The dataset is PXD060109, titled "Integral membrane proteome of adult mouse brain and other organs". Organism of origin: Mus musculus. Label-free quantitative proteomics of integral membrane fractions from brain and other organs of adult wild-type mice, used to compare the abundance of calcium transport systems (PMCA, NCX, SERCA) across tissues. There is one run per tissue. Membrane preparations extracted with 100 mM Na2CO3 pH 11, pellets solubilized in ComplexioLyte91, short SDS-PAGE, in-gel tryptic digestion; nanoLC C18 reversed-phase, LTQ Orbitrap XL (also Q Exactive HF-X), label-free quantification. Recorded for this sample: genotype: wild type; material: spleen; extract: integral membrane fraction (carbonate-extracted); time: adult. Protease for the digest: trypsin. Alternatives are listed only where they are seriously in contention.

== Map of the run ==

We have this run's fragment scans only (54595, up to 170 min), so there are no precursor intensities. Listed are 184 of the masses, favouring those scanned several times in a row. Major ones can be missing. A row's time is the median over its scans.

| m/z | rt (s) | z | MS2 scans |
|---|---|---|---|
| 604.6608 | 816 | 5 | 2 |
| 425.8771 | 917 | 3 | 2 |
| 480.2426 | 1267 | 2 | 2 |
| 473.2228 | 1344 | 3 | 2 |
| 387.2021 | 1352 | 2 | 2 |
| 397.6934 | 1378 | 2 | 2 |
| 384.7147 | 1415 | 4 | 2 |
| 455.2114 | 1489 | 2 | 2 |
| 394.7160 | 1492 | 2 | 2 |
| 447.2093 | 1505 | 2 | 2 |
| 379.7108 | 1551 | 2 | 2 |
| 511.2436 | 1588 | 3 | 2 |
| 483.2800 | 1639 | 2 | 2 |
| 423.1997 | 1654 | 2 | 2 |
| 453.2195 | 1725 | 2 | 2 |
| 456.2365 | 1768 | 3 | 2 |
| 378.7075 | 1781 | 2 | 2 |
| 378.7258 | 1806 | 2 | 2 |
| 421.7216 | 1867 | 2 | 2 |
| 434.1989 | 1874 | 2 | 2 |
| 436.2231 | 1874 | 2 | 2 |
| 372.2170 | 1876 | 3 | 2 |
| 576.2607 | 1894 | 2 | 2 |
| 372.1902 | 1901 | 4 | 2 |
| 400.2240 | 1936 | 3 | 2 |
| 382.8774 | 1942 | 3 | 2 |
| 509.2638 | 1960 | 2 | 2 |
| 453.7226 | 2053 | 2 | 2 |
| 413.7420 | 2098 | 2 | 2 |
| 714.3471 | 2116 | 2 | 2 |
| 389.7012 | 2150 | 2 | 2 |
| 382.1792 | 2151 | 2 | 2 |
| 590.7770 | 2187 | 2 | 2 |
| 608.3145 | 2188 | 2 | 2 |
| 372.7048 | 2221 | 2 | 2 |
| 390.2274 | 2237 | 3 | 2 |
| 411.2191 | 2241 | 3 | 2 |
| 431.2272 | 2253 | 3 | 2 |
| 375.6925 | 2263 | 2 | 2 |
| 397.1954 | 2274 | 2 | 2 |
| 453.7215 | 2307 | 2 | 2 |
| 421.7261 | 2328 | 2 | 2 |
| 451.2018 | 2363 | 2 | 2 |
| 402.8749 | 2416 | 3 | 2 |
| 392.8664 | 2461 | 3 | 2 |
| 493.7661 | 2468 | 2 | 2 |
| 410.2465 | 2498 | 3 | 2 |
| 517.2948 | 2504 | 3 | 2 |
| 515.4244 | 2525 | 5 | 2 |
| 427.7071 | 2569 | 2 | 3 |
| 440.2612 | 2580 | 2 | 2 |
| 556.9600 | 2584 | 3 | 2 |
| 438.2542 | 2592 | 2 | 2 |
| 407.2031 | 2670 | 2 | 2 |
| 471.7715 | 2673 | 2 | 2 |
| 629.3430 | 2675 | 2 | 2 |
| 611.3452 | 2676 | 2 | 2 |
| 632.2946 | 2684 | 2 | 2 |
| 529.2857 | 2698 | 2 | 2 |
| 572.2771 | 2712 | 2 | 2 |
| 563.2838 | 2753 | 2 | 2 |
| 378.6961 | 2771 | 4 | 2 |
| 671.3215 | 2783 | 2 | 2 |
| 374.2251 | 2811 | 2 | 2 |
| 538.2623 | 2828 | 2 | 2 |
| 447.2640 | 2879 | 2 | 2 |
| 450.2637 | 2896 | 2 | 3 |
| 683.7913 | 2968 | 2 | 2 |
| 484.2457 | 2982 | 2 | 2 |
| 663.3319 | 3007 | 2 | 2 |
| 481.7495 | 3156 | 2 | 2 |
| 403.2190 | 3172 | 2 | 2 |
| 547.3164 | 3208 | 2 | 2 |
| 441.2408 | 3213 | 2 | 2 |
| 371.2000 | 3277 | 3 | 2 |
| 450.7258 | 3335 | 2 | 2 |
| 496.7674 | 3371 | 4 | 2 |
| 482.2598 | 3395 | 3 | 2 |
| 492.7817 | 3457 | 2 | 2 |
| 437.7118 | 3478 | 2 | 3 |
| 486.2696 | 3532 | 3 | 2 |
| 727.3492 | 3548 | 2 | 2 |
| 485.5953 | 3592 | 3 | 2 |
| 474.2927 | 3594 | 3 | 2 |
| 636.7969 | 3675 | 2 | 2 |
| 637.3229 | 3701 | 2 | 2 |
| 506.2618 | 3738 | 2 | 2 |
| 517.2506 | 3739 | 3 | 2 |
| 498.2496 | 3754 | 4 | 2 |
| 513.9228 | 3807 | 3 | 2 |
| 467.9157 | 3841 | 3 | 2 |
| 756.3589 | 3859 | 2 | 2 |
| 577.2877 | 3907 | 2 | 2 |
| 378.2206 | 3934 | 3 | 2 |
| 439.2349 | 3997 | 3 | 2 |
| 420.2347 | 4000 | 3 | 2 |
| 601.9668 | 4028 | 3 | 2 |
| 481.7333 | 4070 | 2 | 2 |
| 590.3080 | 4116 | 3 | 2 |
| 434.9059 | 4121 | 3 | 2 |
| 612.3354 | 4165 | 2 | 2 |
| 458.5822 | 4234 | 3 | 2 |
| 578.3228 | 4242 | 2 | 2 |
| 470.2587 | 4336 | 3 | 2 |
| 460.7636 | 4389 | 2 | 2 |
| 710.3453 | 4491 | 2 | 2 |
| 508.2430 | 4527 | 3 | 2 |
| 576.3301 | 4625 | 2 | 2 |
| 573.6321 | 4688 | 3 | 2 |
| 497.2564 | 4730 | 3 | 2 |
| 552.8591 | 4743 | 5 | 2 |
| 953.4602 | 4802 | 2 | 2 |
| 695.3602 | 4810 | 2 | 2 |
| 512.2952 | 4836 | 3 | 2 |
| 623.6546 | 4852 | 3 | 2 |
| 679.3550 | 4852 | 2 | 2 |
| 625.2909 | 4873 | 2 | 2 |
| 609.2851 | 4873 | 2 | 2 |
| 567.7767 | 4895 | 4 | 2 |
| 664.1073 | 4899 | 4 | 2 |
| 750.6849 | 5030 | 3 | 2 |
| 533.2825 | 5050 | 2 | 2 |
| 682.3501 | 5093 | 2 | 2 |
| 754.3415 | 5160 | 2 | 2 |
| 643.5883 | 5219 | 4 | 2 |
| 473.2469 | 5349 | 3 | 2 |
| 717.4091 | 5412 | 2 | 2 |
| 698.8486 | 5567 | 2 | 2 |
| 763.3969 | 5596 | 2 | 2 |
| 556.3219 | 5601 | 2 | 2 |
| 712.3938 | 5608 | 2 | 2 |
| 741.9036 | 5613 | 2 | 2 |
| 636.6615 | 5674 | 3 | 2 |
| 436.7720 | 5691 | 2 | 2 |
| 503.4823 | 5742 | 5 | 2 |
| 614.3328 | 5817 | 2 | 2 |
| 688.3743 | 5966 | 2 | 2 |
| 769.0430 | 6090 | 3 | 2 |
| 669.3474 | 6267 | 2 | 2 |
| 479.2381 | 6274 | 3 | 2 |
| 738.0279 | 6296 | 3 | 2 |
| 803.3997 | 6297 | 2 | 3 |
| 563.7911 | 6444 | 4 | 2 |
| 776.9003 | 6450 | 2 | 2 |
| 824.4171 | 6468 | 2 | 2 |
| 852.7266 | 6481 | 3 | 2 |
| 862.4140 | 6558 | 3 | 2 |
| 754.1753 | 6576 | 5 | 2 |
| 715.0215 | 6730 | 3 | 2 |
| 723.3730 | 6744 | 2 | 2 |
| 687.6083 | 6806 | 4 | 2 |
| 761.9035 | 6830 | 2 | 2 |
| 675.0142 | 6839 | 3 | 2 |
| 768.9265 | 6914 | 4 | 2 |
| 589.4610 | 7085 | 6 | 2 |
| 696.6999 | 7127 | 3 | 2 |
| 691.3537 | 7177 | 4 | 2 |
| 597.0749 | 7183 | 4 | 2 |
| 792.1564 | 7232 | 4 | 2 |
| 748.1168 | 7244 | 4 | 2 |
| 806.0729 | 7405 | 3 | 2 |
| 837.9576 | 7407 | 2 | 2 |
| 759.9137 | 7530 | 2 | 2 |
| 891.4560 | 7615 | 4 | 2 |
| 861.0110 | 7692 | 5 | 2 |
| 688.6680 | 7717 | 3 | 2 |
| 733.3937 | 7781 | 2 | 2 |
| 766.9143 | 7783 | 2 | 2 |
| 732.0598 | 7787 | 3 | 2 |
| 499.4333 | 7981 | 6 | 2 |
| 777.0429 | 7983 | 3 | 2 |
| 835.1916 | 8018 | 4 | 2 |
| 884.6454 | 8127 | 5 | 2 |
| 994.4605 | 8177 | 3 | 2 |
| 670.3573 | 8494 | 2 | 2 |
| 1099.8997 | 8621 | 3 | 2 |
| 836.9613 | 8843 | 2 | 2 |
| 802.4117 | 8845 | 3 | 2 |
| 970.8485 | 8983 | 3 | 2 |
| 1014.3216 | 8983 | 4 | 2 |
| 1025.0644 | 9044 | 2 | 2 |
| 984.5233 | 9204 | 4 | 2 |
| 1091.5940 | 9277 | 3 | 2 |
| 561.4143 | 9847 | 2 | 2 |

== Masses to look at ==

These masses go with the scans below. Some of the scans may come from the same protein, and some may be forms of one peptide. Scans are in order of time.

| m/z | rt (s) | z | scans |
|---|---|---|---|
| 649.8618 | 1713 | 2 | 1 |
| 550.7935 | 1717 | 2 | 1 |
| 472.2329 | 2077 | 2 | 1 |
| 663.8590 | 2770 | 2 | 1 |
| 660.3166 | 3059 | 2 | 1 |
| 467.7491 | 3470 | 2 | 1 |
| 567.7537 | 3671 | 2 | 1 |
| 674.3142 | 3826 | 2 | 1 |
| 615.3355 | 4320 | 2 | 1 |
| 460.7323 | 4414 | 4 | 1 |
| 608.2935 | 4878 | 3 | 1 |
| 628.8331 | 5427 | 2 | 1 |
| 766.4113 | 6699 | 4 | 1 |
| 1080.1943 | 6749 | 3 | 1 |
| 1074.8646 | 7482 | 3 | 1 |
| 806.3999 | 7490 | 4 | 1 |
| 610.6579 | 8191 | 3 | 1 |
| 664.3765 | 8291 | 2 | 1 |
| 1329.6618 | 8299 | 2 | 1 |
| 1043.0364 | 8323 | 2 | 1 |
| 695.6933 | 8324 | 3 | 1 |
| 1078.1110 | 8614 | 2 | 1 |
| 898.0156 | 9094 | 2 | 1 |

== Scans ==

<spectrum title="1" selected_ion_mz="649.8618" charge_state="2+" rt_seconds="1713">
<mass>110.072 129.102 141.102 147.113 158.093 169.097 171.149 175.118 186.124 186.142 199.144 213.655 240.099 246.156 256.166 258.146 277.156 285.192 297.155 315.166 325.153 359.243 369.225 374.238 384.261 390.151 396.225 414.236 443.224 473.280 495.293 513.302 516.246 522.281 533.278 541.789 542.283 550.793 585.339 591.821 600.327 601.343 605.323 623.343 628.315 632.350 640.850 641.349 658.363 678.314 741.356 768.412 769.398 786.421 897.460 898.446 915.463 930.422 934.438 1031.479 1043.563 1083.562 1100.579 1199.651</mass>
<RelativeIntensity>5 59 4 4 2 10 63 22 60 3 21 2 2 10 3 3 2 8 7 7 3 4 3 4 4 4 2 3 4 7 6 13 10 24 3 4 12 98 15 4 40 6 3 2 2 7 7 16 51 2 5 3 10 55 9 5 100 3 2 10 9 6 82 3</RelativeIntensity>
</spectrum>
Identified fragments:
y_1 +R	175.12
y_2 +A	246.16
y_3 +L	359.24
y_4 +N	473.28
y_5 +Q	601.34
y_6 +G	658.36
y_7 +Q	786.42
y_8 +E	915.46
y_9 +K	1043.56
y_9^2	522.28
y_10 +G	1100.58
y_10^2	550.79
y_11 +V	1199.65
y_11^2	600.33
b_2 +VV	199.14
b_3 +G	256.17
b_4 +K	384.26
b_5 +E	513.30
y_1-NH3	158.09
y_7-NH3	769.40
y_8-H2O	897.46
y_8-NH3	898.45
y_10-NH3	1083.56
y_10-H2O^2	541.79
y_10-NH3^2	542.28
y_11-NH3^2	591.82
b_5-H2O	495.29
b_6-H2O	623.34
a_2	171.15
precursor-H2O^2	640.85
internal GK	186.12
internal KE	258.15
internal VGK	285.19
internal GKE-H2O	297.16
internal GKE	315.17
internal VGKE	414.24
internal GKEQ	443.22
Candidate sequences:
#1 VVGKEQGQNLAR (99%)

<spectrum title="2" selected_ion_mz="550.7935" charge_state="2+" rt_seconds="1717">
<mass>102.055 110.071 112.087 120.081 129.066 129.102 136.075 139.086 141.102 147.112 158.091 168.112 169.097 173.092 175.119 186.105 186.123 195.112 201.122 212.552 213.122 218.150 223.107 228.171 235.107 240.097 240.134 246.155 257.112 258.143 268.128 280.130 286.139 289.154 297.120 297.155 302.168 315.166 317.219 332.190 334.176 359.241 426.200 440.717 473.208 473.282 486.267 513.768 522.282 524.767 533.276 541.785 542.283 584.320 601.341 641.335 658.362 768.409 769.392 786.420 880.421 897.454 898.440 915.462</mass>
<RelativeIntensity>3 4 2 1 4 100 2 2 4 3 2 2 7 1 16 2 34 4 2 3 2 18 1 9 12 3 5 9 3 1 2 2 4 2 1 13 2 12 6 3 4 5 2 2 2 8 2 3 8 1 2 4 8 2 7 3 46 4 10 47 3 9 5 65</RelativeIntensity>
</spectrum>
Compared with scan 1, the neutral mass is about 198.14 Da lighter. Recurring here: that scan's y_2, y_3, y_4, y_5, y_6, y_7, y_8 and y_9^2. Moved by the same mass: that scan's b_4 to 186.12 (b_2 here), b_5 to 315.17 (b_3 here).
Identified fragments:
y_1 +R	175.12
y_2 +A	246.16
y_3 +L	359.24
y_4 +N	473.28
y_5 +Q	601.34
y_6 +G	658.36
y_7 +Q	786.42
y_8 +E	915.46
y_9^2 +K	522.28
b_2 +GK	186.12
b_3 +E	315.17
y_1-NH3	158.09
y_5-NH3	584.32
y_6-NH3	641.34
y_7-NH3	769.39
y_8-H2O	897.45
y_8-NH3	898.44
y_9-NH3^2	513.77
b_2-H2O	168.11
b_2-NH3	169.10
b_3-H2O	297.16
b_4-NH3	426.20
precursor-H2O^2	541.79
precursor-NH3^2	542.28
internal KE-H2O	240.13
internal KE	258.14
Imm-E	102.06
Imm-R-NH3	112.09
Candidate sequences:
#1 GKEQGQNLAR (99%)

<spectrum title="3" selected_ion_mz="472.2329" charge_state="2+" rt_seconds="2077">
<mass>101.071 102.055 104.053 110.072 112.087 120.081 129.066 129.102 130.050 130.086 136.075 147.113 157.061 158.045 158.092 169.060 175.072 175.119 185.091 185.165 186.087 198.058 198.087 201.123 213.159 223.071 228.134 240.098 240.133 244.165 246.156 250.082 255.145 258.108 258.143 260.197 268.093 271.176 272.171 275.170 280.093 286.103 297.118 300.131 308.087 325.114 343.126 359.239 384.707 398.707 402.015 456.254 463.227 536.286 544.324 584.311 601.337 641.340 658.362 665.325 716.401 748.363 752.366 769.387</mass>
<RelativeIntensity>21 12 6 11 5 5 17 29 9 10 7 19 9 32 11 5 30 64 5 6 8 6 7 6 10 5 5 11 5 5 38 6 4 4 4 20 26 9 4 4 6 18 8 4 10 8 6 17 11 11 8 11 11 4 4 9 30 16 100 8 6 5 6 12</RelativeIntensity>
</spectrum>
Against scan 2, this peptide measures about 157.12 Da lighter. The peaks in common include scan 2's y_1, y_2, y_3, y_5 and y_6. Shifted by that mass: that scan's b_3 to 158.05 (b_1 here).
Identified fragments:
y_1 +R	175.12
y_2 +A	246.16
y_3 +L	359.24
y_5 +QN	601.34
y_6 +G	658.36
b_1 +[Formyl]-E	158.05
b_2 +Q	286.10
b_3 +G	343.13
y_1-NH3	158.09
y_4-NH3	456.25
y_5-NH3	584.31
y_6-NH3	641.34
y_7-NH3	769.39
b_2-H2O	268.09
b_3-H2O	325.11
a_1	130.05
a_2	258.11
precursor-H2O^2	463.23
internal QG	186.09
internal NL	228.13
internal GQN	300.13
Imm-Q	101.07
Imm-E	102.06
Imm-R-NH3	112.09
Candidate sequences:
#1 [Formyl]-EQGQNLAR (90%)

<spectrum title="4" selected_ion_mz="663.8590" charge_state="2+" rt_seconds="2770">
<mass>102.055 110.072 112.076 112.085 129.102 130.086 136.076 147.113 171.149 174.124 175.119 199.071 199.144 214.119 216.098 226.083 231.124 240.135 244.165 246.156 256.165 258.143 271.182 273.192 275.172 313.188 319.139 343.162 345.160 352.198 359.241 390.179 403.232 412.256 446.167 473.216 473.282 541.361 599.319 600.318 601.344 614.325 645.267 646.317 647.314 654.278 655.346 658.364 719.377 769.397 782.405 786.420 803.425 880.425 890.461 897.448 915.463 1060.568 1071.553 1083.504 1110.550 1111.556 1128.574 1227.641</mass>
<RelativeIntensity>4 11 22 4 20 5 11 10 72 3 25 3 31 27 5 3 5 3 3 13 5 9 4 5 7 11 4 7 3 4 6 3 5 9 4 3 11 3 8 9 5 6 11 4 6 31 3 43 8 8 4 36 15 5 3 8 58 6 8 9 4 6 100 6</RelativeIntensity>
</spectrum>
Against scan 1, the neutral mass is about 27.99 Da heavier. The peaks in common include scan 1's y_1, y_2, y_3, y_4, y_5, y_6, y_7 and y_8. Moved by the same mass, divided by the ion's charge: that scan's b_4 to 412.26, y_9 to 1071.55, y_10 to 1128.57, y_11 to 1227.64, y_11^2 to 614.33.
Identified fragments:
y_1 +R	175.12
y_2 +A	246.16
y_3 +L	359.24
y_4 +N	473.28
y_5 +Q	601.34
y_6 +G	658.36
y_7 +Q	786.42
y_8 +E	915.46
y_9 +K[Formyl]	1071.55
y_10 +G	1128.57
y_11 +V	1227.64
y_11^2	614.33
b_2 +VV	199.14
b_3 +G	256.17
b_4 +K[Formyl]	412.26
y_7-NH3	769.40
y_8-H2O	897.45
y_10-NH3	1111.56
a_2	171.15
precursor-NH3^2	655.35
internal GK[Formyl]	214.12
internal VGK[Formyl]	313.19
internal GK[Formyl]E	343.16
Imm-E	102.06
Imm-R-NH3	112.09
Candidate sequences:
#1 VVGK[Formyl]EQGQNLAR (90%)

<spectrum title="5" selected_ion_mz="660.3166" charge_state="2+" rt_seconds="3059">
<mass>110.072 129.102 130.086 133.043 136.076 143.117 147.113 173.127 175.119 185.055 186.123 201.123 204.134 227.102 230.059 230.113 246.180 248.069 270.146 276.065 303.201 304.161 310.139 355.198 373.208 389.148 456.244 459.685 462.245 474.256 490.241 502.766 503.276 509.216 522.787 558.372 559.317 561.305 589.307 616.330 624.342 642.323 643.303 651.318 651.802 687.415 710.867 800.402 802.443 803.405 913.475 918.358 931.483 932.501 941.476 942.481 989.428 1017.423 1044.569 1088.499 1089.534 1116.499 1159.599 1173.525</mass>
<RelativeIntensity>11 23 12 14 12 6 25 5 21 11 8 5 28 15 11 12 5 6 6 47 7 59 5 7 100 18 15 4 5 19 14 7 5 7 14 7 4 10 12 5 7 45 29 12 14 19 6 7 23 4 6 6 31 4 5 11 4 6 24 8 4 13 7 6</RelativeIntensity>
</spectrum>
Identified fragments:
y_1 +K	147.11
y_2 +G	204.13
y_3 +V	303.20
y_5 +RV	558.37
y_6 +E	687.42
y_7 +D	802.44
y_8 +E	931.48
y_9 +L	1044.57
y_9^2	522.79
y_10 +D	1159.60
b_2 +C[Carbamidomethyl]D	276.07
b_3 +L	389.15
b_7	918.36
b_7^2	459.69
b_8 +V	1017.42
b_8^2	509.22
b_9 +V	1116.50
b_10 +G	1173.53
y_1-H2O	129.10
y_1-NH3	130.09
y_2-H2O	186.12
y_8-H2O	913.48
a_1	133.04
a_2	248.07
a_8	989.43
a_9	1088.50
precursor-NH3^2	651.80
Candidate sequences:
#1 C[Carbamidomethyl]DLEDERVVGK (99%)

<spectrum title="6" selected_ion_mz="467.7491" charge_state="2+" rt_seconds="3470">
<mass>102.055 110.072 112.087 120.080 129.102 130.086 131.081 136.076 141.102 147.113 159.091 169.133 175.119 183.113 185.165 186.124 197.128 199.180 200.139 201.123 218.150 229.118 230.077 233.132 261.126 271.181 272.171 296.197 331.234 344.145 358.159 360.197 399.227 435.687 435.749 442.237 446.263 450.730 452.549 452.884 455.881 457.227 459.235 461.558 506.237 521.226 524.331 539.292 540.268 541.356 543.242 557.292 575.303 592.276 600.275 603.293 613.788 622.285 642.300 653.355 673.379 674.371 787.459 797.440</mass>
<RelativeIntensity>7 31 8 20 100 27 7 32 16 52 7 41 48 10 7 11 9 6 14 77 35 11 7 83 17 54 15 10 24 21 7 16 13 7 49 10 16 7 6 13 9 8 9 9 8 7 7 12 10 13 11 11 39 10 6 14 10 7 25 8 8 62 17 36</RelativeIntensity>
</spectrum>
Identified fragments:
y_1 +K	147.11
y_2 +A	218.15
y_3 +I	331.23
y_4 +D	446.26
y_5 +E	575.30
y_6 +V	674.37
y_7 +L	787.46
b_2 +M[Oxidation]L	261.13
b_3 +V	360.20
y_1-H2O	129.10
y_1-NH3	130.09
y_2-H2O	200.14
y_2-NH3	201.12
y_5-H2O	557.29
b_2-CH4SO	197.13
b_3-CH4SO	296.20
b_5-CH4SO	540.27
a_2	233.13
precursor-CH4SO^2	435.75
precursor-NH3^2	459.24
internal VED	344.15
internal EDI	358.16
internal LVED	457.23
Imm-E	102.06
Candidate sequences:
#1 M[Oxidation]LVEDIAK (99%)

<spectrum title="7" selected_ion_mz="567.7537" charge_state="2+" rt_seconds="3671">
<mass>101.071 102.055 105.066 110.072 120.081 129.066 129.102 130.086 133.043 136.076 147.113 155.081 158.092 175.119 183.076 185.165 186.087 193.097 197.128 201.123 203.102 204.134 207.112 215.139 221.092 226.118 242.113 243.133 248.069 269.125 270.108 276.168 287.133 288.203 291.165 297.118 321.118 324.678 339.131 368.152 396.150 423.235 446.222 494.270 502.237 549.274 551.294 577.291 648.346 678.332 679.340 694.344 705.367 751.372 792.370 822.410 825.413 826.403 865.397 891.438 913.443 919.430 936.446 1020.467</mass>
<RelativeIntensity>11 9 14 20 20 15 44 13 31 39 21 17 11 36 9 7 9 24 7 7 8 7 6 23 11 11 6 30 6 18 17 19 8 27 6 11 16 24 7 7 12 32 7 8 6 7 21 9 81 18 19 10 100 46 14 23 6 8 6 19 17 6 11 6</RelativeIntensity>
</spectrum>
Identified fragments:
y_1 +R	175.12
y_2 +T	276.17
y_3 +F	423.24
y_4 +A	494.27
y_5 +G	551.29
y_6 +P	648.35
y_6^2	324.68
y_7 +G	705.37
y_8 +C[Carbamidomethyl]	865.40
b_2 +[Gln->pyro-Glu]-QA	183.08
b_3 +S	270.11
y_1-NH3	158.09
a_2	155.08
a_3	242.11
internal PGA	226.12
Imm-Q	101.07
Imm-F	120.08
Imm-C(cam)	133.04
Candidate sequences:
#1 [Gln->pyro-Glu]-QASC[Carbamidomethyl]GPGAFTR (99%)

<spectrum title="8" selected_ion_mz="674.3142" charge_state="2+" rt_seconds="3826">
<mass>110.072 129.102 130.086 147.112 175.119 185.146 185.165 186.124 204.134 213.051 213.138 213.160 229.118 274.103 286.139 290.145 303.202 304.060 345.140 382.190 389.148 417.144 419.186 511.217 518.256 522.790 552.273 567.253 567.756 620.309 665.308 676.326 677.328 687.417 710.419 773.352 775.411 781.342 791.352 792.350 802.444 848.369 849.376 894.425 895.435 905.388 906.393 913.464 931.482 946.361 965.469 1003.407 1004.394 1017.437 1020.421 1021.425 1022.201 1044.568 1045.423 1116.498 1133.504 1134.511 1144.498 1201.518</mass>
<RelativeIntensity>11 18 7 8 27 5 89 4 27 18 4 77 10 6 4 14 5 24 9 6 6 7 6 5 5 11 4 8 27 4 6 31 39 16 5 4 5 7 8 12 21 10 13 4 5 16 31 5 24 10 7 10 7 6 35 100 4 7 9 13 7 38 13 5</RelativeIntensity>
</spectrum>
Against scan 5, the neutral mass is about 28.00 Da heavier. Shared peaks include scan 5's y_1, y_2, y_3, y_6, y_7, y_8, y_9 and y_9^2. Moved by the same mass: that scan's b_2 to 304.06, b_3 to 417.14, b_7 to 946.36, b_8 to 1045.42, b_9 to 1144.50.
Identified fragments:
y_1 +K	147.11
y_2 +G	204.13
y_3 +V	303.20
y_6 +ERV	687.42
y_7 +D	802.44
y_8 +E	931.48
y_9 +L	1044.57
y_9^2	522.79
b_2 +[Formyl]-C[Carbamidomethyl]D	304.06
b_3 +L	417.14
b_7	946.36
b_8 +V	1045.42
b_9 +V	1144.50
b_10 +G	1201.52
y_1-H2O	129.10
y_1-NH3	130.09
y_2-H2O	186.12
y_8-H2O	913.46
a_3	389.15
a_8	1017.44
a_9	1116.50
precursor-H2O^2	665.31
Candidate sequences:
#1 [Formyl]-C[Carbamidomethyl]DLEDERVVGK (80%)

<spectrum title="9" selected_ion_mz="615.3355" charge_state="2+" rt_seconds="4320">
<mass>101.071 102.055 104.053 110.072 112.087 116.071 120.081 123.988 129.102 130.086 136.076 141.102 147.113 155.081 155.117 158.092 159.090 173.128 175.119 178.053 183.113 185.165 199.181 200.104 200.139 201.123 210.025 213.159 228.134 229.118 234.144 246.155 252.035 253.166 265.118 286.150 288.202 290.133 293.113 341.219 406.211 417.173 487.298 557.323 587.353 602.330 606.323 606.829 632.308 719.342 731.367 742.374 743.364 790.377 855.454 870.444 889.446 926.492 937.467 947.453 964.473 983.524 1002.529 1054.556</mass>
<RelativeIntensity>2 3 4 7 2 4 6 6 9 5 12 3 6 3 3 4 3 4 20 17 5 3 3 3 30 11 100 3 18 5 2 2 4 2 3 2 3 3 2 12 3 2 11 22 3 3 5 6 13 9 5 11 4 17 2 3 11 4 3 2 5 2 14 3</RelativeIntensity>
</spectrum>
Identified fragments:
y_1 +R	175.12
y_4 +LAQ	487.30
y_5 +D	602.33
y_6 +E	731.37
y_9^2 +LLR	557.32
b_2 +DL	229.12
b_6	742.37
b_7 +L	855.45
b_8 +A	926.49
b_9 +Q	1054.56
y_1-NH3	158.09
y_2-NH3	286.15
y_7-NH3	870.44
y_8-NH3	983.52
a_2	201.12
precursor-NH3^2	606.32
Imm-Q	101.07
Imm-E	102.06
Imm-R-NH3	112.09
precursor-NH3^2 iso1	606.83
Candidate sequences:
#1 DLLREDLAQR picked at isotope +1 (99%)

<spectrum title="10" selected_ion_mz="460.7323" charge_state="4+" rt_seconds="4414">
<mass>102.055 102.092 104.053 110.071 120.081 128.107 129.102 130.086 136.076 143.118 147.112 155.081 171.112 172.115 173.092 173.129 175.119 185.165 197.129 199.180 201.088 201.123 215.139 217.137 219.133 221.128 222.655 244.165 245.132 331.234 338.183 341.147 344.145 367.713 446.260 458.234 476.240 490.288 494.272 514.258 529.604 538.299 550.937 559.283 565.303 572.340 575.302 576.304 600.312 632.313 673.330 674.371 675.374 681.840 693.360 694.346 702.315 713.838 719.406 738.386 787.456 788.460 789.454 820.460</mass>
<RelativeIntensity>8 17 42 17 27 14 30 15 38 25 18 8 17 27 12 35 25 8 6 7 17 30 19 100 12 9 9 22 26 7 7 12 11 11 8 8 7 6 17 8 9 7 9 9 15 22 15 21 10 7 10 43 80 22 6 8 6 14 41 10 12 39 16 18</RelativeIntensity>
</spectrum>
Identified fragments:
y_1 +K	147.11
y_4 +ETL	490.29
b_2 +PG	155.08
b_4 +GE	341.15
y_1-H2O	129.10
y_1-NH3	130.09
y_5-NH3	572.34
Imm-E	102.06
Imm-M	104.05
Imm-H	110.07
Imm-Y	136.08
Candidate sequences:
#1 PGGEVNM[Oxidation]YHHLVETLK (30%)
#2 VAELYEEEM[Oxidation]RELRR picked at isotope +1 (10%)
The evidence is split between these peptides.

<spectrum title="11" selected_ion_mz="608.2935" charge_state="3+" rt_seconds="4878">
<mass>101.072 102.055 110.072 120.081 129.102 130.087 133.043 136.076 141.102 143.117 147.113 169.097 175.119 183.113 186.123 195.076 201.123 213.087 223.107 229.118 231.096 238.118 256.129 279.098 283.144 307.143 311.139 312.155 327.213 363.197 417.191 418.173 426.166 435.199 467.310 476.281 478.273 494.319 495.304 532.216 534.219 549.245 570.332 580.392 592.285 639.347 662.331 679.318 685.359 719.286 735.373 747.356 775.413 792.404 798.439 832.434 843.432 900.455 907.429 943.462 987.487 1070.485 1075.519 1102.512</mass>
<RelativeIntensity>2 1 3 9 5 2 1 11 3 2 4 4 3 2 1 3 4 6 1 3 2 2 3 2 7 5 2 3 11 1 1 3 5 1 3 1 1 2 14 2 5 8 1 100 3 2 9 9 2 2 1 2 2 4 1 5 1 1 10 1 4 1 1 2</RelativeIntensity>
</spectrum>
Identified fragments:
y_1 +K	147.11
y_2 +C[Carbamidomethyl]	307.14
y_3 +Q	435.20
y_4 +N	549.25
y_5 +L	662.33
y_6 +L	775.41
y_7 +G	832.43
y_9 +DQ	1075.52
y_13^2	747.36
b_2 +ET	231.10
y_1-H2O	129.10
y_1-NH3	130.09
y_3-H2O	417.19
y_3-NH3	418.17
y_4-NH3	532.22
y_8-NH3	943.46
b_2-H2O	213.09
b_3-H2O	312.16
a_1	102.06
internal PAS-H2O	238.12
internal PAS	256.13
internal PASYD	534.22
Imm-Q	101.07
Imm-C(cam)	133.04
Imm-Y	136.08
Candidate sequences:
#1 ETVPASYDQGLLNQC[Carbamidomethyl]K (99%)
Likely also present: FYDISSGC[Carbamidomethyl]IR, charge 2, m/z 609.28; its peaks: y_1 175.12, b_2 311.14, b_3 426.17, y_5 592.29, y_6 679.32, y_7 792.40, y_8 907.43

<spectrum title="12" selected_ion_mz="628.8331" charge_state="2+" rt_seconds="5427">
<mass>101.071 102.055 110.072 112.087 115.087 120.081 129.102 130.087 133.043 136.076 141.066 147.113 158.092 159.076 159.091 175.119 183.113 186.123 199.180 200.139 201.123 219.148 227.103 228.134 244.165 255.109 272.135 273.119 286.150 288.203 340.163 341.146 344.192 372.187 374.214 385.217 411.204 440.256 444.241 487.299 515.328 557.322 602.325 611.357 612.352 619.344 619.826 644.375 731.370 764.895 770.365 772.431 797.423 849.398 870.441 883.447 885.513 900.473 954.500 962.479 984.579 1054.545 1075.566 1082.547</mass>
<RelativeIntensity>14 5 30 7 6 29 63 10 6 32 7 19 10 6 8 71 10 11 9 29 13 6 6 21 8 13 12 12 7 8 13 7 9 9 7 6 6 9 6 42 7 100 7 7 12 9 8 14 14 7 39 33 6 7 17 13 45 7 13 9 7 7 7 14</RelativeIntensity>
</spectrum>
Identified fragments:
y_1 +R	175.12
y_3 +AQ	374.21
y_4 +L	487.30
y_5 +D	602.33
y_6 +E	731.37
y_7^2 +R	444.24
y_9^2 +LL	557.32
b_6	770.37
b_7 +L	883.45
b_8 +A	954.50
b_9 +Q	1082.55
y_1-NH3	158.09
y_2-NH3	286.15
y_7-NH3	870.44
a_9	1054.55
precursor-H2O^2	619.83
Imm-Q	101.07
Imm-E	102.06
Imm-R-NH3	112.09
Candidate sequences:
#1 [Formyl]-DLLREDLAQR (75%)

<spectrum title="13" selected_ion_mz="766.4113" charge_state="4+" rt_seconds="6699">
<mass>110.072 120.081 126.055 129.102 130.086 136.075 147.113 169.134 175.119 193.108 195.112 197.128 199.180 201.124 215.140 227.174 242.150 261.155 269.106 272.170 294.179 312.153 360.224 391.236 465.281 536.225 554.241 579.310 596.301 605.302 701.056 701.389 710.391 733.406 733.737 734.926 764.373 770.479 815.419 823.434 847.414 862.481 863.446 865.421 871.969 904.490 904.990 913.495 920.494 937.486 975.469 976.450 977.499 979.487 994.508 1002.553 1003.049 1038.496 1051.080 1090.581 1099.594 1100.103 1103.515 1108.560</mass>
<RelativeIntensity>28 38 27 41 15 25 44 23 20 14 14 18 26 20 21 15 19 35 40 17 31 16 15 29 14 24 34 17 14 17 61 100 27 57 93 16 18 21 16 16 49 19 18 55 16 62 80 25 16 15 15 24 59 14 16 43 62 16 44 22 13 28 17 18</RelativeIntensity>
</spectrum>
Identified fragments:
y_1 +K	147.11
y_2 +N	261.16
y_3 +V	360.22
y_7	770.48
y_17^2	904.49
y_19^2 +PV	1002.55
y_20^2 +P	1051.08
y_20^3	701.06
y_21^2 +P	1099.59
y_21^3	733.41
b_2 +HM	269.11
b_5 +PTS	554.24
b_7 +PI	764.37
b_8 +T	865.42
y_1-H2O	129.10
y_1-NH3	130.09
y_11-NH3^2	579.31
y_21-H2O^2	1090.58
b_5-H2O	536.23
b_8-H2O	847.41
b_19-H2O^2	979.49
internal PPV	294.18
internal PPPV	391.24
Imm-H	110.07
y_20^3 iso1	701.39
y_21^3 iso1	733.74
y_17^2 iso1	904.99
y_19^2 iso1	1003.05
y_21^2 iso1	1100.10
Candidate sequences:
#1 HMPTSPITPPPVPGERPPSSMVPSILVNK (90%)
Likely also present: IITHPNFNGNTLDNDIM[Oxidation]LIK, charge 3, m/z 767.06; its peaks: b_2 227.17, b_4 465.28, b_8 937.49, y_8 977.50, b_9 994.51, b_10 1108.56

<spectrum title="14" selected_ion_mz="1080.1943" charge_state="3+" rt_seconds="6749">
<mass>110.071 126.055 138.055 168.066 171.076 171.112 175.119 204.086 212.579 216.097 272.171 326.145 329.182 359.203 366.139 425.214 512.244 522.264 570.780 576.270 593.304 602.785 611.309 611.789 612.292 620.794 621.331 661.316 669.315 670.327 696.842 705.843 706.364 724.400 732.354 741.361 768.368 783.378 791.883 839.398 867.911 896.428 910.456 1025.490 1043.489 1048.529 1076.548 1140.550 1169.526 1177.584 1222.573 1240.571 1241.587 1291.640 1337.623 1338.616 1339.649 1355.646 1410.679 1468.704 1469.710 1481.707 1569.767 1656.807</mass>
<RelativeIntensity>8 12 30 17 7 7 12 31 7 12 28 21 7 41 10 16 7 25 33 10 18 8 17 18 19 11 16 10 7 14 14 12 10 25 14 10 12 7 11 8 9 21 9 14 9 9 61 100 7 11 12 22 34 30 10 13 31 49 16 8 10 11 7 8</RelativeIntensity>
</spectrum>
Identified fragments:
y_1 +R	175.12
y_2 +P	272.17
y_3 +S	359.20
y_4 +Y	522.26
y_5 +V	621.33
y_6 +M[Oxidation]	768.37
y_7 +A	839.40
y_8 +G	896.43
y_9 +F	1043.49
y_10 +P	1140.55
y_10^2	570.78
y_11 +T	1241.59
y_12 +N	1355.65
y_13 +I	1468.70
y_14 +T	1569.77
y_15 +S	1656.81
b_3 +TSH	326.15
b_4 +V	425.21
b_5 +S	512.24
b_6 +V	611.31
b_7 +L	724.40
b_9 +GE	910.46
b_10 +D	1025.49
b_12 +GS	1169.53
b_13 +A	1240.57
b_13^2	620.79
b_14 +V	1339.65
b_14^2	670.33
b_15 +A	1410.68
b_15^2	705.84
b_16 +A	1481.71
b_16^2	741.36
b_17^2 +T	791.88
y_10-CH4SO	1076.55
y_11-H2O^2	612.29
y_12-CH4SO	1291.64
y_12-H2O	1337.62
y_12-NH3	1338.62
y_12-H2O^2	669.32
b_2-H2O	171.08
b_6-H2O	593.30
b_12-H2O^2	576.27
b_13-H2O	1222.57
b_13-H2O^2	611.79
b_14-H2O^2	661.32
b_15-H2O^2	696.84
b_16-H2O^2	732.35
internal LG	171.11
internal NT	216.10
internal TIN	329.18
Imm-H	110.07
y_13 iso1	1469.71
Candidate sequences:
#1 TSHVSVLGEDGSAVAATSTINTPFGAM[Oxidation]VYSPR (99%)

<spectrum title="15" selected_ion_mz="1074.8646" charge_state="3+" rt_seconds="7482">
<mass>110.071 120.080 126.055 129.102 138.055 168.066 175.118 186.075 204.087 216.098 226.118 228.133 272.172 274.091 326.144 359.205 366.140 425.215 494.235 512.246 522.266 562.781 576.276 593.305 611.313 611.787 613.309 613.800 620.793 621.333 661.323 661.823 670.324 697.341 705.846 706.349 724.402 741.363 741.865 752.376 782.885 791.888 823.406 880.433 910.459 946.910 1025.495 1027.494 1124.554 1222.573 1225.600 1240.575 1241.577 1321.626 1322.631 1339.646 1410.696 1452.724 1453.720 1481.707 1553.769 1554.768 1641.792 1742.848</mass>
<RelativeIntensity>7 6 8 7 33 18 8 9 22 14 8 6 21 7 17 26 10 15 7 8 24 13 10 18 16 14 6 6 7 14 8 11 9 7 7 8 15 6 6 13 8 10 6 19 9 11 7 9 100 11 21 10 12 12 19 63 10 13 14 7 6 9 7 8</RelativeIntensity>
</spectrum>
Against scan 14, the neutral mass is about 15.99 Da lighter. The peaks in common include that scan's b_16, b_16^2, b_17^2, y_1, y_2, y_3, y_4 and y_5. Shifted by that mass: that scan's y_6 to 752.38, y_7 to 823.41, y_8 to 880.43, y_9 to 1027.49, y_10 to 1124.55.
Identified fragments:
y_1 +R	175.12
y_2 +P	272.17
y_3 +S	359.21
y_4 +Y	522.27
y_5 +V	621.33
y_6 +M	752.38
y_7 +A	823.41
y_8 +G	880.43
y_9 +F	1027.49
y_10 +P	1124.55
y_10^2	562.78
y_11 +T	1225.60
y_11^2	613.31
y_13 +IN	1452.72
y_14 +T	1553.77
b_3 +TSH	326.14
b_4 +V	425.22
b_5 +S	512.25
b_6 +V	611.31
b_7 +L	724.40
b_9 +GE	910.46
b_10 +D	1025.50
b_13 +GSA	1240.58
b_13^2	620.79
b_14 +V	1339.65
b_14^2	670.32
b_15 +A	1410.70
b_15^2	705.85
b_16 +A	1481.71
b_16^2	741.36
b_17^2 +T	791.89
y_12-NH3	1322.63
y_25-NH3^2	1241.58
b_5-H2O	494.24
b_6-H2O	593.31
b_12-H2O^2	576.28
b_13-H2O	1222.57
b_13-H2O^2	611.79
b_14-H2O	1321.63
b_14-H2O^2	661.32
b_17-H2O^2	782.89
a_16	1453.72
internal NT	216.10
internal IN	228.13
Imm-H	110.07
Imm-F	120.08
b_14-H2O^2 iso1	661.82
b_15^2 iso1	706.35
b_16^2 iso1	741.87
y_14 iso1	1554.77
Candidate sequences:
#1 TSHVSVLGEDGSAVAATSTINTPFGAMVYSPR (99%)

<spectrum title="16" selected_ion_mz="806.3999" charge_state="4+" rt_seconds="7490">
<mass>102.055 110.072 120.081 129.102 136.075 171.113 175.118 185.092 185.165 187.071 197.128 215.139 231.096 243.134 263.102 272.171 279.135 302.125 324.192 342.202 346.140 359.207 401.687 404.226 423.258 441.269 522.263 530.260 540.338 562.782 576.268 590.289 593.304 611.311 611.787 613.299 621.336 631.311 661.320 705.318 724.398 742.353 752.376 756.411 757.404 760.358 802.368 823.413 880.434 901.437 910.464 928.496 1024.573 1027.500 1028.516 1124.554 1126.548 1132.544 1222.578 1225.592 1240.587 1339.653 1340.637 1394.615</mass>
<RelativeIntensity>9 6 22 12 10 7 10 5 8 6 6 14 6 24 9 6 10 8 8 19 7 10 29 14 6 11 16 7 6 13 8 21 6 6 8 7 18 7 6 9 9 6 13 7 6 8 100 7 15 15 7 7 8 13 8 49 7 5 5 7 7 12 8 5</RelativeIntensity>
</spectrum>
Same neutral mass as scan 15, at another charge and at about the same time. Recurring here: scan 15's y_6, y_7, y_8, y_9, y_10, y_10^2, y_11 and y_11^2.
Identified fragments:
y_1 +R	175.12
y_2 +P	272.17
y_3 +S	359.21
y_4 +Y	522.26
y_5 +V	621.34
y_6 +M	752.38
y_7 +A	823.41
y_8 +G	880.43
y_9 +F	1027.50
y_10 +P	1124.55
y_10^2	562.78
y_11 +T	1225.59
y_11^2	613.30
b_6	611.31
b_7 +L	724.40
b_9 +GE	910.46
b_13	1240.59
b_14 +V	1339.65
b_6-H2O	593.30
b_12-H2O^2	576.27
b_13-H2O	1222.58
b_13-H2O^2	611.79
b_14-H2O^2	661.32
Imm-E	102.06
Imm-H	110.07
Imm-F	120.08
Imm-Y	136.08
Candidate sequences:
#1 TSHVSVLGEDGSAVAATSTINTPFGAMVYSPR (99%)

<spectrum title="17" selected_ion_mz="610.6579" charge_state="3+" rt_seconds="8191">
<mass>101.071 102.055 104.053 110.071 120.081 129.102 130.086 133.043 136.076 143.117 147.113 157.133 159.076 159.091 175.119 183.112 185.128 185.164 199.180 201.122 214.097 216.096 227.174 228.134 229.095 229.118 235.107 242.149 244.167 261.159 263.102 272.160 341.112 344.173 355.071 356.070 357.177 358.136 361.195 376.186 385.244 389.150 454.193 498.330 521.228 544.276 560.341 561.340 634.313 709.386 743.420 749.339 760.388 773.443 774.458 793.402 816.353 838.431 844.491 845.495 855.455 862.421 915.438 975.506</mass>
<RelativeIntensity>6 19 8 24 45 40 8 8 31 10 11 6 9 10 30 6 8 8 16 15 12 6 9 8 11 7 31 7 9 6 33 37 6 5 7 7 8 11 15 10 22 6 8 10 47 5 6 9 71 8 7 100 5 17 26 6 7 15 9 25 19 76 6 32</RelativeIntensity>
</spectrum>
Identified fragments:
y_1 +R	175.12
y_2 +W	361.20
y_3 +C[Carbamidomethyl]	521.23
y_4 +L	634.31
y_5 +D	749.34
y_6 +L	862.42
y_7 +L	975.51
b_2 +TG	159.08
b_3 +I	272.16
b_4 +L	385.24
b_5 +L	498.33
b_8 +NNE	855.46
y_2-NH3	344.17
b_7-NH3	709.39
b_8-NH3	838.43
a_3	244.17
internal IL-CO	199.18
internal LD-CO	201.12
internal IL	227.17
internal LN	228.13
internal NN	229.10
internal LD	229.12
internal NEL	357.18
internal NNE	358.14
internal DLC[Carbamidomethyl]	389.15
Imm-E	102.06
Imm-C(cam)	133.04
Imm-W	159.09
Candidate sequences:
#1 TGILLNNELLDLC[Carbamidomethyl]WR (99%)

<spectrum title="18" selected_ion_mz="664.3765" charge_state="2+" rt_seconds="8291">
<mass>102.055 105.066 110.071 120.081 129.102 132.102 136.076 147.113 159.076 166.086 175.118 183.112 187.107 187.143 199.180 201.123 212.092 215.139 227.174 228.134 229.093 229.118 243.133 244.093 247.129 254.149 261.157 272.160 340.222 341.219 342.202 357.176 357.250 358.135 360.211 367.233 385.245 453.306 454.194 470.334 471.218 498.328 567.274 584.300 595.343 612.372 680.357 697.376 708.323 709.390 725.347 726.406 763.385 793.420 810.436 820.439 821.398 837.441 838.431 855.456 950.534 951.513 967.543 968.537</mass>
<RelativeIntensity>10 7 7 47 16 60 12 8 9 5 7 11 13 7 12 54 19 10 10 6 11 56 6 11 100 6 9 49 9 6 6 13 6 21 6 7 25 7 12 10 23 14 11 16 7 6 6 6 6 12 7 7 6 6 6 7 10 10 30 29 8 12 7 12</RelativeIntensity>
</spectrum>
Compared with scan 17, this peptide measures about 502.21 Da lighter. Recurring here: scan 17's b_2, b_3, b_4, b_5 and b_8. Moved by the same mass: that scan's y_4 to 132.10 (y_1 here), y_5 to 247.13 (y_2 here), y_6 to 360.21 (y_3 here).
Identified fragments:
y_1 +L	132.10
y_2 +D	247.13
y_3 +L	360.21
b_2 +TG	159.08
b_3 +I	272.16
b_4 +L	385.25
b_5 +L	498.33
b_6 +N	612.37
b_8 +NE	855.46
b_9 +L	968.54
y_2-H2O	229.12
y_3-H2O	342.20
b_3-H2O	254.15
b_4-H2O	367.23
b_6-NH3	595.34
b_7-NH3	709.39
b_8-H2O	837.44
b_8-NH3	838.43
b_9-H2O	950.53
b_9-NH3	951.51
a_4	357.25
a_5	470.33
internal IL-CO	199.18
internal EL-CO	215.14
internal IL	227.17
internal LN	228.13
internal NN	229.09
internal EL	243.13
internal NE	244.09
internal LLN	341.22
internal NEL	357.18
internal NNE	358.14
internal LNNE	471.22
Imm-E	102.06
Candidate sequences:
#1 TGILLNNELLDL (99%)

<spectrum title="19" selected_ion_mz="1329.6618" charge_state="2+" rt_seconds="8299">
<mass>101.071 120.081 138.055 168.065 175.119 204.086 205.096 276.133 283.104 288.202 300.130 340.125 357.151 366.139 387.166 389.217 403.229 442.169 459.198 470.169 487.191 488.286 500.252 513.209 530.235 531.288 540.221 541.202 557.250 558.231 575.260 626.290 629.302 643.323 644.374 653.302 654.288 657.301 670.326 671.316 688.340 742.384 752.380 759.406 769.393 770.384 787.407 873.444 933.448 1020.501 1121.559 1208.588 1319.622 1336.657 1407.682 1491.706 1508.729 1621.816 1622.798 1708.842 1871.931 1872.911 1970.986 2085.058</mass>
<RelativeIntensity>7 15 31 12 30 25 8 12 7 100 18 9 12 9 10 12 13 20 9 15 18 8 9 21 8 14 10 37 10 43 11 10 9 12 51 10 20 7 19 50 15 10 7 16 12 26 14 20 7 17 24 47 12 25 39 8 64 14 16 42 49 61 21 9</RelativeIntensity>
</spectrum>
Identified fragments:
y_1 +R	175.12
y_2 +L	288.20
y_3 +D	403.23
y_4 +Q	531.29
y_5 +L	644.37
y_6 +D	759.41
y_7 +N	873.44
y_8 +F	1020.50
y_9 +T	1121.56
y_10 +S	1208.59
y_11 +Q	1336.66
y_12 +A	1407.68
y_13 +T	1508.73
y_14 +I	1621.82
y_15 +S	1708.84
y_16 +Y	1871.93
y_17 +V	1970.99
b_3 +NGQ	300.13
b_4 +G	357.15
b_6 +FA	575.26
b_7 +L	688.34
b_8 +V	787.41
y_11-NH3	1319.62
y_13-NH3	1491.71
b_3-NH3	283.10
b_4-NH3	340.13
b_5-NH3	487.19
b_6-H2O	557.25
b_6-NH3	558.23
b_7-H2O	670.33
b_7-NH3	671.32
b_8-H2O	769.39
b_8-NH3	770.38
b_9-NH3	933.45
internal GF	205.10
internal GFA	276.13
internal GFAL	389.22
Imm-Q	101.07
Imm-F	120.08
Candidate sequences:
#1 NGQGFALVYSITAQSTFNDLQDLR (99%)

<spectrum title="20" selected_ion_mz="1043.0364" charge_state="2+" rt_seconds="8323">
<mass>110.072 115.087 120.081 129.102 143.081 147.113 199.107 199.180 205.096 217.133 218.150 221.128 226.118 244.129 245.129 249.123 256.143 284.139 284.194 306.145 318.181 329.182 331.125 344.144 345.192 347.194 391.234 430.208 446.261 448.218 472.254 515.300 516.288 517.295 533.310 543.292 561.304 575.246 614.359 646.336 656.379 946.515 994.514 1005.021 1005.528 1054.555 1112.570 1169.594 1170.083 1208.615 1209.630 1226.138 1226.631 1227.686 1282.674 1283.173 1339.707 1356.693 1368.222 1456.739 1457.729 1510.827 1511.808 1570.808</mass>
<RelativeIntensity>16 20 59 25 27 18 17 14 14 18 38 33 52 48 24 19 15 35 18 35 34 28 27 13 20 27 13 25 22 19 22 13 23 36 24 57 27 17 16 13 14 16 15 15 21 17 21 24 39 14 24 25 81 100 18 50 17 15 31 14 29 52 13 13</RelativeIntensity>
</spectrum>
Identified fragments:
y_1 +K	147.11
y_2 +A	218.15
y_9	946.52
y_12 +PAL	1227.69
y_14 +PW	1510.83
b_3 +SQD	331.13
b_5 +PF	575.25
y_1-H2O	129.10
internal NTL	329.18
Imm-F	120.08
Candidate sequences:
#1 SQDPFPWPALANTLETVAK (90%)
Likely also present: AATFGLILDDVSLTHLTFGKEFTEAVEAK, charge 3, m/z 1041.88; its peaks: b_2 143.08, b_3 244.13, y_3 347.19, y_4 446.26, b_5 448.22, y_5 517.30, b_6 561.30, y_6 646.34, y_11 1208.62, y_13 1456.74

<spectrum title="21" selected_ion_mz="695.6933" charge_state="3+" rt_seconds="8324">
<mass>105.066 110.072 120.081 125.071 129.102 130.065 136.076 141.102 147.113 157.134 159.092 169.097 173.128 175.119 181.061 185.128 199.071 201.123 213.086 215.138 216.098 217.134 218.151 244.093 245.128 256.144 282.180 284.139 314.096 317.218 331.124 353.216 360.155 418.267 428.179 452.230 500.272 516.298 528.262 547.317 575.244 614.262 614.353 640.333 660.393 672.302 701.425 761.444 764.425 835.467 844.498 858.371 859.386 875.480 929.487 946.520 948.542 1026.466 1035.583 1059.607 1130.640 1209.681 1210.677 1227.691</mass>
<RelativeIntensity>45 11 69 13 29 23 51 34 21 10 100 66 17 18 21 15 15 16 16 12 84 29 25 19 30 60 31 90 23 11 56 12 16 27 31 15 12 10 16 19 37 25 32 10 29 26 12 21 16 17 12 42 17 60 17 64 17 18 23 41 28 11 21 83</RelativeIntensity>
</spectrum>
The same neutral mass as scan 20, at another charge and at about the same time. Recurring here: scan 20's b_3, b_5, y_1, y_2, y_9 and y_12.
Identified fragments:
y_1 +K	147.11
y_2 +A	218.15
y_3 +V	317.22
y_4 +T	418.27
y_5 +E	547.32
y_6 +L	660.39
y_7 +T	761.44
y_8 +N	875.48
y_9 +A	946.52
y_10 +L	1059.61
y_11 +A	1130.64
y_12 +P	1227.69
y_12^2	614.35
b_2 +SQ	216.10
b_3 +D	331.12
b_4 +P	428.18
b_5 +F	575.24
b_6 +P	672.30
b_7 +W	858.37
b_9 +PA	1026.47
y_1-H2O	129.10
y_2-NH3	201.12
y_9-NH3	929.49
y_12-H2O	1209.68
y_12-NH3	1210.68
b_2-NH3	199.07
b_3-NH3	314.10
internal PA-CO	141.10
internal AL-CO	157.13
internal PA	169.10
internal AL	185.13
internal DP	213.09
internal TL	215.14
internal PF-CO	217.13
internal QD	244.09
internal PF	245.13
internal PW-CO	256.14
internal PAL	282.18
internal PW	284.14
internal PALA	353.22
internal DPF	360.16
internal PWPA	452.23
internal PFPW	528.26
Imm-F	120.08
Imm-W	159.09
Candidate sequences:
#1 SQDPFPWPALANTLETVAK (99%)

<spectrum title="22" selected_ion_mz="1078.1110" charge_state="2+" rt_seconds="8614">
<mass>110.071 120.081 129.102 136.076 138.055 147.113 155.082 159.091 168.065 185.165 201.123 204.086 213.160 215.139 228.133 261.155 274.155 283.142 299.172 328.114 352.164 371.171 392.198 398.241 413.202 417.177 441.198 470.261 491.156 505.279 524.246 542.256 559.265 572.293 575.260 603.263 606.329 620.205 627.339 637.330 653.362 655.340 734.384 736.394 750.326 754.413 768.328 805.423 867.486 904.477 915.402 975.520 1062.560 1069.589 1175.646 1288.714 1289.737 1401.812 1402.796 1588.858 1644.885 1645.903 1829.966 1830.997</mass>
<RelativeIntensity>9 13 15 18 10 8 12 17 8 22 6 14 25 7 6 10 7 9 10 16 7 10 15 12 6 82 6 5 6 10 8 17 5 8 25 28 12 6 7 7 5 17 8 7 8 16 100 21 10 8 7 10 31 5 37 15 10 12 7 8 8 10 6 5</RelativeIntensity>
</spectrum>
Identified fragments:
y_1 +K	147.11
y_2 +N	261.16
y_3 +M	392.20
y_4 +I	505.28
y_5 +T	606.33
y_6 +Q	734.38
y_7 +A	805.42
y_8 +V	904.48
y_9 +A	975.52
y_10 +S	1062.56
y_11 +I	1175.65
y_12 +I	1288.71
y_13 +L	1401.81
y_16 +GGE	1644.89
y_19 +GGA	1829.97
b_2 +LV	213.16
b_9	754.41
b_10 +L	867.49
y_1-H2O	129.10
b_9-H2O	736.39
a_2	185.17
precursor-NH3^2	1069.59
internal IGG	228.13
internal VAQ	299.17
Candidate sequences:
#1 LVIGGAGGELIISAVAQTIMNK (99%)

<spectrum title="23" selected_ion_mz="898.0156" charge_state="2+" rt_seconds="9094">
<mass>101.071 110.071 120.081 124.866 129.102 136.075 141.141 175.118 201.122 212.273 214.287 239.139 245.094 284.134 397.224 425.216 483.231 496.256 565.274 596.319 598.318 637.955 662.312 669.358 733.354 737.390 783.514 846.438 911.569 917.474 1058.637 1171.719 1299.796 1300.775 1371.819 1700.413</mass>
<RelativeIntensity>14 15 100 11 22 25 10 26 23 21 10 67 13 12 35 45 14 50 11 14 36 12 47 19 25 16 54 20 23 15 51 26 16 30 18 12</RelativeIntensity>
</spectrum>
Identified fragments:
y_1 +R	175.12
y_7	783.51
y_8 +Q	911.57
y_9 +F	1058.64
y_10 +L	1171.72
y_11 +Q	1299.80
b_2 +[Formyl]-LP	239.14
b_3 +W	425.22
b_4 +A	496.26
b_6 +QL	737.39
a_3	397.22
internal PWAQL	596.32
Imm-Q	101.07
Imm-F	120.08
Candidate sequences:
#1 [Formyl]-LPWAQLFQPTIALLR (85%)

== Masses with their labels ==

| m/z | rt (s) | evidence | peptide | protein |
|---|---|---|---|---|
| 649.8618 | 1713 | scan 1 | VVGKEQGQNLAR | Rap1b (or a close relative) |
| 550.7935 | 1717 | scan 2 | GKEQGQNLAR | Rap1b (or a close relative) |
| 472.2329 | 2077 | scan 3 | [Formyl]-EQGQNLAR | Rap1b (or a close relative) |
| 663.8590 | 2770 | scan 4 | VVGK[Formyl]EQGQNLAR | Rap1b (or a close relative) |
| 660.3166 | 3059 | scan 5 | C[Carbamidomethyl]DLEDERVVGK | Rap1b (or a close relative) |
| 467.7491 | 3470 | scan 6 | M[Oxidation]LVEDIAK | Ggt5 |
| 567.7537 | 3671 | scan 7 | [Gln->pyro-Glu]-QASC[Carbamidomethyl]GPGAFTR | Ggt5 |
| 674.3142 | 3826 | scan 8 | [Formyl]-C[Carbamidomethyl]DLEDERVVGK (uncertain) | Rap1b (or a close relative), if the peptide is right |
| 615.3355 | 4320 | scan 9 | DLLREDLAQR picked at isotope +1 | Ggt5 |
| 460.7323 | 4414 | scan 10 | PGGEVNM[Oxidation]YHHLVETLK (only a guess) | Ggt5, if the peptide is right |
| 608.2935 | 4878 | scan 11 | ETVPASYDQGLLNQC[Carbamidomethyl]K | Ggt5 |
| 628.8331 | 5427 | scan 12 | [Formyl]-DLLREDLAQR (uncertain) | Ggt5, if the peptide is right |
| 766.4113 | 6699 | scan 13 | HMPTSPITPPPVPGERPPSSMVPSILVNK | Ggt5 |
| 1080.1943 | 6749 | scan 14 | TSHVSVLGEDGSAVAATSTINTPFGAM[Oxidation]VYSPR | Ggt5 |
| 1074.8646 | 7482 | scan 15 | TSHVSVLGEDGSAVAATSTINTPFGAMVYSPR | Ggt5 |
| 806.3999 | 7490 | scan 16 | TSHVSVLGEDGSAVAATSTINTPFGAMVYSPR | Ggt5 |
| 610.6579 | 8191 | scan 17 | TGILLNNELLDLC[Carbamidomethyl]WR | Ggt5 |
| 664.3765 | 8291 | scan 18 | TGILLNNELLDL | Ggt5 |
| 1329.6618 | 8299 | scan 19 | NGQGFALVYSITAQSTFNDLQDLR | Rap1b (or a close relative) |
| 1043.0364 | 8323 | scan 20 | SQDPFPWPALANTLETVAK | Ggt5 |
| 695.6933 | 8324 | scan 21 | SQDPFPWPALANTLETVAK | Ggt5 |
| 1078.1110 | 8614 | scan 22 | LVIGGAGGELIISAVAQTIMNK | Ggt5 |
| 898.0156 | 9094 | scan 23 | [Formyl]-LPWAQLFQPTIALLR | Ggt5 |

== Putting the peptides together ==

- Scans 1, 2, 3, 4, 5 and 19: 5 peptides of Ras-related protein Rap-1b (Rap1b, Q99JI6). These scans cover residues 74-97 and 118-136 of its 184 residues. Each could also come from a close relative. Scan 8 may belong here too.
- Scans 6, 7, 9, 11, 13, 14, 15, 16, 17, 18, 20, 21, 22 and 23: 11 peptides of Glutathione hydrolase 5 proenzyme (Ggt5, Q9Z2A9). These scans cover residues 33-43, 111-126, 157-171, 211-229, 243-250, 351-360, 389-464 and 470-491 of its 573 residues. Scans 10 and 12 may belong here too.